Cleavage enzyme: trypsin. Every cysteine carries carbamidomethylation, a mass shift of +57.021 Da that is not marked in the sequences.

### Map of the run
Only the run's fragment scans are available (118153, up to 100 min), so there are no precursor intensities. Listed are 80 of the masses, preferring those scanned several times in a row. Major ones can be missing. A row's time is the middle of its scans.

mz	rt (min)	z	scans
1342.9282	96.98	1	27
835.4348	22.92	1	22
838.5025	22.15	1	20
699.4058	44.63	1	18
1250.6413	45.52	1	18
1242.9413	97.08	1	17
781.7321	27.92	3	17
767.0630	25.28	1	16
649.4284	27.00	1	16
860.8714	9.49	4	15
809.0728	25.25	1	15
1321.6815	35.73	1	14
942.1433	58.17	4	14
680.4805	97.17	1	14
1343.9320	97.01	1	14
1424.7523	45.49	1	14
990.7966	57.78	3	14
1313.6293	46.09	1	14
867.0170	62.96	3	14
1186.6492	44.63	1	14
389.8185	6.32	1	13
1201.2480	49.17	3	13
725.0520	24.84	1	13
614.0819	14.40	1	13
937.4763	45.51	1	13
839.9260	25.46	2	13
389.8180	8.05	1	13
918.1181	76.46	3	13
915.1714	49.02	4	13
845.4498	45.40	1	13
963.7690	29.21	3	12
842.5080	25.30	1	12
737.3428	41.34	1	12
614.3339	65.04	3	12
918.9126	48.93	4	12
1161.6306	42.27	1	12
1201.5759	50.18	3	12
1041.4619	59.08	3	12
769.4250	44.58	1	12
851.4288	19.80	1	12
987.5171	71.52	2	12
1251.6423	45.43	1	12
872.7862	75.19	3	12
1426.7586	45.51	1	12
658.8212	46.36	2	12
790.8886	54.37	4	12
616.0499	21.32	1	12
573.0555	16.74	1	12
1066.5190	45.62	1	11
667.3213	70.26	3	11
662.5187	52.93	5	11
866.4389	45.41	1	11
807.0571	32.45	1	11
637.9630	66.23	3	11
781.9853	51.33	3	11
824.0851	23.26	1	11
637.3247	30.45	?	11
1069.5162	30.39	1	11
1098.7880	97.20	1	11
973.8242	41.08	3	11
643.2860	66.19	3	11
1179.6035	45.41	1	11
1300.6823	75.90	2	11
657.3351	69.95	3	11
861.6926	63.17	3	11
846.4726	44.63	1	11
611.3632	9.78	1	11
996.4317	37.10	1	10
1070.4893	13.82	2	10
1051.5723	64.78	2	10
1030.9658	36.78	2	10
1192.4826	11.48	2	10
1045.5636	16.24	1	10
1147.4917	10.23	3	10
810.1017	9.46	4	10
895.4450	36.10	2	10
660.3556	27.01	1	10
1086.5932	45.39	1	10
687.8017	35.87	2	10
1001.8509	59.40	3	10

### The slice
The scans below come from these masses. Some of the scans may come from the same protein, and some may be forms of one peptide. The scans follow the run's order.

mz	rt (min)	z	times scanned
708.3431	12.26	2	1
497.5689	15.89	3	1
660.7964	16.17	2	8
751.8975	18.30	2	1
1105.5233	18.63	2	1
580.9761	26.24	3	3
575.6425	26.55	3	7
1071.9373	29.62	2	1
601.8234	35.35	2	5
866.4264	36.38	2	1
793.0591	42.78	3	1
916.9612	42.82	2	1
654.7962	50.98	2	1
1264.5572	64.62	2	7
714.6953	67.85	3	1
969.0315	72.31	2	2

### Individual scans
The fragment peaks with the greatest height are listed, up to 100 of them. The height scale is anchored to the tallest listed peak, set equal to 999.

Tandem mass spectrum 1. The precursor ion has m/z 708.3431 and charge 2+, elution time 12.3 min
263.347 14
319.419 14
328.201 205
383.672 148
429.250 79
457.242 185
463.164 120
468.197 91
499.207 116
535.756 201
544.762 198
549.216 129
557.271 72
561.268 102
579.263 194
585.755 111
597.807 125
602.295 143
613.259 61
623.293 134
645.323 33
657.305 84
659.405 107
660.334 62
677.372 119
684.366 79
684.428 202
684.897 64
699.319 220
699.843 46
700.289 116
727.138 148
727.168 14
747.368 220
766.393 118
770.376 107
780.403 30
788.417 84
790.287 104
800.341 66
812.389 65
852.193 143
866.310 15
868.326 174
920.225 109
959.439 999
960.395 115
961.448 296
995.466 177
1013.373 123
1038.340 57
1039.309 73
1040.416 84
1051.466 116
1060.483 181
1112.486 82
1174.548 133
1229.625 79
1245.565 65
Call: AVASQPDSVDAAER (confidence 0.90)
Interpreted peaks: 429.25 (a5) | 457.24 (b5) | 561.27 (y5) | 579.26 (y11-NH3^2) | 623.29 (y12^2) | 660.33 (y6) | 699.84 (precursor-NH3^2) | 747.37 (y7) | 959.44 (y9) | 1174.55 (y11) | 1245.57 (y12)

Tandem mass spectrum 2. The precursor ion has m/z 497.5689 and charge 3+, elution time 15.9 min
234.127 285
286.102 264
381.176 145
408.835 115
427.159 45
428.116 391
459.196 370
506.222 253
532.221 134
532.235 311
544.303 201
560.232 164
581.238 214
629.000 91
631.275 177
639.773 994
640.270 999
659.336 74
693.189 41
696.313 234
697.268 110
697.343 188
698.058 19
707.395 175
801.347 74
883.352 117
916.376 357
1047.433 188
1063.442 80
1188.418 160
Call: VITNFN(deam)SAHDTDR (confidence 0.99)
Interpreted peaks: 506.22 (y4) | 532.22 (y9^2) | 639.77 (y11^2) | 640.27 (y11^2 iso1) | 696.31 (y12^2) | 801.35 (y7) | 916.38 (y8) | 1063.44 (y9)

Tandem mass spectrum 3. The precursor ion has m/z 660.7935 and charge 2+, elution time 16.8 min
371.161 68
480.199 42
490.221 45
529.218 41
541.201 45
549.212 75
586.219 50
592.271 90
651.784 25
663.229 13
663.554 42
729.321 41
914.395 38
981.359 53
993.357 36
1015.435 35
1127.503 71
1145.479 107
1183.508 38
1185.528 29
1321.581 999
Call: TGFTGQHCEQR (confidence 0.90)
Interpreted peaks: 592.27 (b6) | 651.78 (precursor-H2O^2) | 729.32 (b7) | 914.40 (y7) | 1015.44 (y8) | 1145.48 (y9-NH3)

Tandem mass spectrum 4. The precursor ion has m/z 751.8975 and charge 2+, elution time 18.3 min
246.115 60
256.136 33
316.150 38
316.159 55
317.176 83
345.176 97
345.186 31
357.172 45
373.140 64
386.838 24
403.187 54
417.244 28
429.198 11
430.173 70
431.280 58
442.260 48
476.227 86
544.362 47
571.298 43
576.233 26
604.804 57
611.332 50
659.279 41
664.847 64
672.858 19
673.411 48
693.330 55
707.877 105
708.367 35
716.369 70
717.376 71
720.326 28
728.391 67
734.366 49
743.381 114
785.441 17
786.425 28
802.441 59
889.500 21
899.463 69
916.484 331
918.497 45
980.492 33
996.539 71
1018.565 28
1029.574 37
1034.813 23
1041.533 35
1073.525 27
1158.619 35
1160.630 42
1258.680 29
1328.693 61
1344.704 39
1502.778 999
Call: ASSVEINEEIQKR (confidence 0.99)
Interpreted peaks: 316.15 (SVE internal) | 345.18 (b4) | 373.14 (NEE internal) | 403.19 (SSVE internal) | 431.28 (y3) | 544.36 (y4) | 571.30 (y9-NH3^2) | 664.85 (b12^2) | 672.86 (y11^2) | 673.41 (y5) | 707.88 (y12-NH3^2) | 716.37 (y12^2) | 743.38 (precursor-NH3^2) | 802.44 (y6) | 899.46 (y7-NH3) | 916.48 (y7) | 1029.57 (y8) | 1158.62 (y9) | 1328.69 (b12) | 1344.70 (y11)

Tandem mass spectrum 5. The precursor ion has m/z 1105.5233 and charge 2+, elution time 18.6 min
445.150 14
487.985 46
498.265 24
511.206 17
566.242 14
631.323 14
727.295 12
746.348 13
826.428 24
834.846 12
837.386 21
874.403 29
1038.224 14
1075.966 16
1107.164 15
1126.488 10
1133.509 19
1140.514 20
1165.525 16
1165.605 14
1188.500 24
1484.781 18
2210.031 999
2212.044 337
Call: (ac)-SGEENPASKPTPVQDVQGDGR (confidence 0.90)
Interpreted peaks: 445.15 (b4) | 631.32 (y6) | 727.30 (b7) | 746.35 (y7) | 826.43 (y16^2) | 874.40 (y8) | 1140.51 (b11) | 2210.03 (precursor)

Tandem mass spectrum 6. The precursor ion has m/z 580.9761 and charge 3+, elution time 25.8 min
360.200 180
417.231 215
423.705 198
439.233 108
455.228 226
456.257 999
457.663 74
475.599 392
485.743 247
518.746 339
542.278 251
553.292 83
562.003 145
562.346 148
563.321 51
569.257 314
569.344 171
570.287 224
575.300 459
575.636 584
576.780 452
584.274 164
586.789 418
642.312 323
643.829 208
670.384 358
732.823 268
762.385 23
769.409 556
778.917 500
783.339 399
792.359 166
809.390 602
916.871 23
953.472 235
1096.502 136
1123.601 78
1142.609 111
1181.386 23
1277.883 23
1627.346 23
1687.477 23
Call: GQP(ox)REPQVYTLPPSR (confidence 0.70) / something unlisted (confidence 0.30)
Interpreted peaks: 417.23 (y7^2) | 439.23 (y4-NH3) | 455.23 (b4) | 456.26 (y4) | 569.34 (y5) | 575.30 (precursor-NH3^3) | 575.64 (precursor-NH3^3 iso1) | 584.27 (b5) | 586.79 (b10^2) | 643.83 (y11^2) | 670.38 (y6) | 769.41 (y13-H2O^2) | 792.36 (b7-NH3) | 809.39 (b7)

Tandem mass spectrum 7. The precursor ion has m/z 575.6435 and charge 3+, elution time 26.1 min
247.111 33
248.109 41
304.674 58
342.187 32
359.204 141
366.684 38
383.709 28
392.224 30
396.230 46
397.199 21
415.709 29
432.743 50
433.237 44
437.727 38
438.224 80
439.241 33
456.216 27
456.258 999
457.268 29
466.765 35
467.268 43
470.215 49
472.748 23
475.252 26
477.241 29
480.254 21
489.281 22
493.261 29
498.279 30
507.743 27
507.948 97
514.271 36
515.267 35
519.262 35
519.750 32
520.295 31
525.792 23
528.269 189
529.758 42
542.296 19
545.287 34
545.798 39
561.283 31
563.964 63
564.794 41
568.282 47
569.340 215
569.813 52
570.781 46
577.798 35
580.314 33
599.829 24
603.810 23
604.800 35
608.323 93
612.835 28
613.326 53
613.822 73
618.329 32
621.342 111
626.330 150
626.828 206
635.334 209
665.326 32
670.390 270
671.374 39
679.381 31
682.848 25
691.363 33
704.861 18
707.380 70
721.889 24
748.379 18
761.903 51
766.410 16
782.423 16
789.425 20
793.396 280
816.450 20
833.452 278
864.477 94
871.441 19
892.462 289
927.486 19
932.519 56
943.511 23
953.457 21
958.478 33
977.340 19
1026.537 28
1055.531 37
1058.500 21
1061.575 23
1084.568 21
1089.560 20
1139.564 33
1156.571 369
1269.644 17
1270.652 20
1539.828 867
Call: GQPREPQVYTLPPSR (confidence 0.99)
Interpreted peaks: 359.20 (y3) | 397.20 (b7^2) | 437.73 (b8-H2O^2) | 438.22 (b8-NH3^2) | 439.24 (b4) | 456.26 (y4) | 466.77 (y8^2) | 475.25 (YTLP internal) | 480.25 (PREP internal) | 519.26 (b9-H2O^2) | 519.75 (b9-NH3^2) | 528.27 (b9^2) | 568.28 (b5) | 569.34 (y5) | 626.33 (b11-H2O^2) | 626.83 (b11-NH3^2) | 635.33 (b11^2) | 665.33 (b6) | 670.39 (y6) | 707.38 (PREPQV internal) | 721.89 (y12^2) | 761.90 (y13-NH3^2) | 793.40 (b7) | 833.45 (y7) | 892.46 (b8) | 932.52 (y8) | 1055.53 (b9) | 1139.56 (b10-NH3) | 1156.57 (b10) | 1269.64 (b11) | 1270.65 (b11 iso1) | 1539.83 (y13)

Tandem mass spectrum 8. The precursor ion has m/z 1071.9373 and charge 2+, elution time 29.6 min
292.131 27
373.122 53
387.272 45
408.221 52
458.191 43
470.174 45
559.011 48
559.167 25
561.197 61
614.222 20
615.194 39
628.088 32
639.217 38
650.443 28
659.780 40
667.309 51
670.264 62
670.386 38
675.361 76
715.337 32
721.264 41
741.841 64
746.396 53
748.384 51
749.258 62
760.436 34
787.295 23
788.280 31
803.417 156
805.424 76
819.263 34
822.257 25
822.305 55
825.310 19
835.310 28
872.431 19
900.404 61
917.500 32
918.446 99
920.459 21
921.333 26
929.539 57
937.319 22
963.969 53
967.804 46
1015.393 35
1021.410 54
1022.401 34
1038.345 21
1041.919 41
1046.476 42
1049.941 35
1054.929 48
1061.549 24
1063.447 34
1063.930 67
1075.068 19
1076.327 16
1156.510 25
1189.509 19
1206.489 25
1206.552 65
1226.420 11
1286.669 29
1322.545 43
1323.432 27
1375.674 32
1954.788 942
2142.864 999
Call: TSPCDNFDCQN(deam)GAQCIVR (confidence 0.99)
Interpreted peaks: 387.27 (y3) | 561.20 (b5) | 675.36 (y5) | 746.40 (y6) | 749.26 (PCDNFD internal) | 803.42 (y7) | 822.31 (b7) | 918.45 (y8) | 1021.41 (y17^2) | 1189.51 (y10-NH3) | 1323.43 (b11-NH3) | 1954.79 (y16) | 2142.86 (precursor)

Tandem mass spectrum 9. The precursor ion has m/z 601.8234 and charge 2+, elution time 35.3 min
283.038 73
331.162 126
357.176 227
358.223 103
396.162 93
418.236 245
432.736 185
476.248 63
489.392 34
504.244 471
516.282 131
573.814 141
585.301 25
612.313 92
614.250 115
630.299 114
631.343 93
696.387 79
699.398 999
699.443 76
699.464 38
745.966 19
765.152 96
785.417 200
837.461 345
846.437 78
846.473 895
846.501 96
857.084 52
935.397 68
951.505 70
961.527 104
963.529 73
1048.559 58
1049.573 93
Call: not identified

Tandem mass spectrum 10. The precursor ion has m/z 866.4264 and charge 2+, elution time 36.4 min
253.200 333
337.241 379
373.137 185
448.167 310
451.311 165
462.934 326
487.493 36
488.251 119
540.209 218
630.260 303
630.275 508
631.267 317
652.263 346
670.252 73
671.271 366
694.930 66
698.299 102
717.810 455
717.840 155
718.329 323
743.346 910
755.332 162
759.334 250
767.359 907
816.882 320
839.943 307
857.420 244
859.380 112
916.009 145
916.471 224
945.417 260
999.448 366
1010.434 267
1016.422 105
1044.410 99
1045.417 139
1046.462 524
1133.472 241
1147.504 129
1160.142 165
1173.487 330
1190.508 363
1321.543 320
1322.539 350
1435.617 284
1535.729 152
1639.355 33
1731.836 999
Call: VVVLMGSTSDLGHCEK (confidence 0.99)
Interpreted peaks: 630.26 (y5) | 652.26 (y12-H2O^2) | 717.81 (y13^2) | 743.35 (y6) | 767.36 (y14^2) | 816.88 (y15^2) | 857.42 (precursor-H2O^2) | 945.42 (y8) | 1046.46 (y9) | 1133.47 (y10) | 1173.49 (y11-NH3) | 1190.51 (y11) | 1321.54 (y12) | 1322.54 (y12 iso1) | 1731.84 (precursor)

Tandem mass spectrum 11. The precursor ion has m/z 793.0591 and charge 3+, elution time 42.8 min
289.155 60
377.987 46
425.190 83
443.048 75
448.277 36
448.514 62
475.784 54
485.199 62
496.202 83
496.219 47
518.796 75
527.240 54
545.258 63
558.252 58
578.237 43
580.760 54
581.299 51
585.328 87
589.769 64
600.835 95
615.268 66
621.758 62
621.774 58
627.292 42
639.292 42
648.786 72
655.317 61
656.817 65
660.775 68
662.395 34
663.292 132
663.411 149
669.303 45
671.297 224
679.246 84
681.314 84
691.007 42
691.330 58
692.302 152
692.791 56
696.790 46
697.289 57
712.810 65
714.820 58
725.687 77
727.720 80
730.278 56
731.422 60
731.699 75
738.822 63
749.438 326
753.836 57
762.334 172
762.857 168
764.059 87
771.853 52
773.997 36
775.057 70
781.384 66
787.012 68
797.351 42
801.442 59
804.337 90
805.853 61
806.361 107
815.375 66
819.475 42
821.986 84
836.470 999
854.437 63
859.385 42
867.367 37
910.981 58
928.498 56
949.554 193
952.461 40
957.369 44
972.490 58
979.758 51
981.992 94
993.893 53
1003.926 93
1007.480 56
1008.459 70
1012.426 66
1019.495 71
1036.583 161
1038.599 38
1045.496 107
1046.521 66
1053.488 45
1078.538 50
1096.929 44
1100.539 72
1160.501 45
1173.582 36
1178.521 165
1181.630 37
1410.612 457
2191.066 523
Call: SVTEQDSKDSTYSLSSTLTLSK (confidence 0.90)
Interpreted peaks: 448.28 (y4) | 518.80 (y10^2) | 527.24 (b5-H2O) | 545.26 (b5) | 580.76 (b11-H2O^2) | 589.77 (b11^2) | 671.30 (b12^2) | 714.82 (b13^2) | 730.28 (b7-NH3) | 731.42 (y7-H2O) | 749.44 (y7) | 762.33 (b14-H2O^2) | 805.85 (b15-H2O^2) | 806.36 (b15-NH3^2) | 836.47 (y8) | 949.55 (y9) | 972.49 (y18-NH3^2) | 1007.48 (b19-NH3^2) | 1036.58 (y10) | 1045.50 (y19^2) | 1160.50 (b11-H2O) | 1178.52 (b11) | 1181.63 (y11-H2O) | 1410.61 (b13-H2O) | 2191.07 (y20)

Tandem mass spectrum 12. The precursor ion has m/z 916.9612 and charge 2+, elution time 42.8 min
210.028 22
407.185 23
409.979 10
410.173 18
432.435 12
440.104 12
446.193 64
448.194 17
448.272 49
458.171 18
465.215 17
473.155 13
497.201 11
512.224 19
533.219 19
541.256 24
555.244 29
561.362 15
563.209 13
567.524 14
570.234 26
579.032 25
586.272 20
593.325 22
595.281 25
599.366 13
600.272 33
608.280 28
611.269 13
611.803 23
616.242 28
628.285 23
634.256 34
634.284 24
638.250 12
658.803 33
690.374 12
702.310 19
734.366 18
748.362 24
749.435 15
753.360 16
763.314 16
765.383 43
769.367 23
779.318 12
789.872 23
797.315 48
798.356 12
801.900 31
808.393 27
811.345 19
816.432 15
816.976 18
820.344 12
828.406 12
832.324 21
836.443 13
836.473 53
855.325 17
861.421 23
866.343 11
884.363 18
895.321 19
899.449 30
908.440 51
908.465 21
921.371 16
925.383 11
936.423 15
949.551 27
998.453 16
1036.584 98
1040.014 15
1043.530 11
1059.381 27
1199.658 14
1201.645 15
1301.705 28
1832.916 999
Against scan 11, this peptide measures about 544.25 Da lighter. Shared peaks include scan 11's y4, y7, y8, y9 and y10.
Call: DSKDSTYSLSSTLTLSK (confidence 0.99)
Interpreted peaks: 446.19 (b4) | 448.27 (y4) | 533.22 (b5) | 561.36 (y5) | 634.26 (b6) | 749.44 (y7) | 779.32 (b7-H2O) | 836.47 (y8) | 866.34 (b8-H2O) | 884.36 (b8) | 908.44 (precursor-NH3^2) | 949.55 (y9) | 1036.58 (y10) | 1199.66 (y11) | 1832.92 (precursor)

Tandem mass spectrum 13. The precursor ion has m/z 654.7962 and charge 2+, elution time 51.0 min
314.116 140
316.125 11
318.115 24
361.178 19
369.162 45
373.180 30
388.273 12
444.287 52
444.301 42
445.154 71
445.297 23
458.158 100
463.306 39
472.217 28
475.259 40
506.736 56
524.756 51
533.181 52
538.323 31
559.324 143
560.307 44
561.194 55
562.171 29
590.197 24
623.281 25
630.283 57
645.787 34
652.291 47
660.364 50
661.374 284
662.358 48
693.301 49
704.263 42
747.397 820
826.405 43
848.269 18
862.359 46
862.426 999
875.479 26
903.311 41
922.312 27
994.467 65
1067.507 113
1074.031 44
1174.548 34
Call: DMEADQTTLER (confidence 0.45) / something unlisted (confidence 0.55)
Interpreted peaks: 562.17 (b5) | 645.79 (precursor-H2O^2) | 747.40 (y6) | 862.43 (y7)

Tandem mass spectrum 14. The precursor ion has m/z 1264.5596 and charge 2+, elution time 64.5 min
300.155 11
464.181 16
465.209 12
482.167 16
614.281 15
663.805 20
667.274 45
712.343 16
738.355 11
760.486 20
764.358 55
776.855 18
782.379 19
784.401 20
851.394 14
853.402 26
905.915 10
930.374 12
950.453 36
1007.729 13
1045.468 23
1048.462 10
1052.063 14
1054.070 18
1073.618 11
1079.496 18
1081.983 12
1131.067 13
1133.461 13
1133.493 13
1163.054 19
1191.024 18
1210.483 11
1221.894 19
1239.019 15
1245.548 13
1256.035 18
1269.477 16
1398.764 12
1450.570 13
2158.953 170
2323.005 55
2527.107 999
Call: AYYLACGFCRWTSRDVGMADK as its M+1 isotope (confidence 0.60) / something unlisted (confidence 0.40)
Interpreted peaks: 1079.50 (y10) | 1133.49 (b19^2) | 1191.02 (b20^2)

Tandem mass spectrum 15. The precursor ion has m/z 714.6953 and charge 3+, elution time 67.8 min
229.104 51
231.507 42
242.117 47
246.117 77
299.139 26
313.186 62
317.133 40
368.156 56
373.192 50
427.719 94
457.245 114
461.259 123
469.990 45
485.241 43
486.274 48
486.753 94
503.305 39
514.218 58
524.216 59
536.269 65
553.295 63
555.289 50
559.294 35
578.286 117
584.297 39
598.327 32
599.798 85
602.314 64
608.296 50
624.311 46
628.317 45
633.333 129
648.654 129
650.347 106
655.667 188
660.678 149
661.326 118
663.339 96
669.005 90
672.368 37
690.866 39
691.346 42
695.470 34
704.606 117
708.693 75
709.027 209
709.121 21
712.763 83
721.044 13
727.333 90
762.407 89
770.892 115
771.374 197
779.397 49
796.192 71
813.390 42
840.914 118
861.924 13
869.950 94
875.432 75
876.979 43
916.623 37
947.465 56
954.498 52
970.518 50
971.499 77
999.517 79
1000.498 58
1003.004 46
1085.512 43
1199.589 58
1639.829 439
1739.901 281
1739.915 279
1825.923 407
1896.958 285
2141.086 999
Call: SGTASVVCLLNNFYP(ox)REAK (confidence 0.70) / something unlisted (confidence 0.30)
Interpreted peaks: 299.14 (b4-H2O) | 373.19 (VCL internal) | 485.24 (b6-H2O) | 486.27 (y4-NH3) | 584.30 (b7-H2O) | 598.33 (y5-H2O) | 602.31 (b7) | 690.87 (y11^2) | 708.69 (precursor-H2O^3) | 709.03 (precursor-NH3^3) | 770.89 (y12^2) | 779.40 (y6) | 869.95 (y14^2) | 875.43 (b9) | 999.52 (y17^2) | 1085.51 (b11-NH3) | 1199.59 (b12-NH3) | 1639.83 (y13) | 1825.92 (y15) | 1896.96 (y16)

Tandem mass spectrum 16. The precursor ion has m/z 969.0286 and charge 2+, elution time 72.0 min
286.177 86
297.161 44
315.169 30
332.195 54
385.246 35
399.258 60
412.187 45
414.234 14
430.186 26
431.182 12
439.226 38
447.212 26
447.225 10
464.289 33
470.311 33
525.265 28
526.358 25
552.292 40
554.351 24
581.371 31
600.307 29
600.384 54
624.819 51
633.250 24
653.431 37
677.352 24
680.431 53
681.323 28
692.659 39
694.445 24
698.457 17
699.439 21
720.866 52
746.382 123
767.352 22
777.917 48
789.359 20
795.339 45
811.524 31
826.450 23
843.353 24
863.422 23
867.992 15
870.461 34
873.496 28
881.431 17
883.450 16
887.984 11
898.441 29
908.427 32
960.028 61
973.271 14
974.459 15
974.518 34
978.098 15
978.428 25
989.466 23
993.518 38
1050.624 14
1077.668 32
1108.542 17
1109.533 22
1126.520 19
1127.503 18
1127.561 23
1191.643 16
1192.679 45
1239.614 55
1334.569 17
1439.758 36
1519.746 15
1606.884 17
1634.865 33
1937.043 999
Call: VVSVLTVLHQDWLNGKE (confidence 0.90)
Interpreted peaks: 286.18 (b3) | 315.17 (y3-H2O) | 385.25 (b4) | 430.19 (y4-NH3) | 447.23 (y4) | 581.37 (b6-H2O) | 680.43 (b7-H2O) | 698.46 (b7) | 746.38 (y6) | 811.52 (b8) | 826.45 (y14^2) | 960.03 (precursor-H2O^2) | 989.47 (y8) | 1126.52 (y9) | 1239.61 (y10) | 1634.87 (y14-NH3) | 1937.04 (precursor)

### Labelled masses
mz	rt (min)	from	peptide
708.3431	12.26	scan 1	AVASQPDSVDAAER
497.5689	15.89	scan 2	VITNFN(deam)SAHDTDR
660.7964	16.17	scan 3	TGFTGQHCEQR
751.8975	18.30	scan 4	ASSVEINEEIQKR
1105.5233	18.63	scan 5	(ac)-SGEENPASKPTPVQDVQGDGR
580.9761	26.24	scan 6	GQP(ox)REPQVYTLPPSR (uncertain)
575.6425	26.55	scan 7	GQPREPQVYTLPPSR
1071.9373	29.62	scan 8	TSPCDNFDCQN(deam)GAQCIVR
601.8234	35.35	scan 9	unknown
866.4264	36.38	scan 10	VVVLMGSTSDLGHCEK
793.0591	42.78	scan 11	SVTEQDSKDSTYSLSSTLTLSK
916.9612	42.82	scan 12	DSKDSTYSLSSTLTLSK
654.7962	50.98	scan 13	DMEADQTTLER (only a guess)
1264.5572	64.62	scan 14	AYYLACGFCRWTSRDVGMADK as its M+1 isotope (uncertain)
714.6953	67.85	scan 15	SGTASVVCLLNNFYP(ox)REAK (uncertain)
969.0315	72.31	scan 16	VVSVLTVLHQDWLNGKE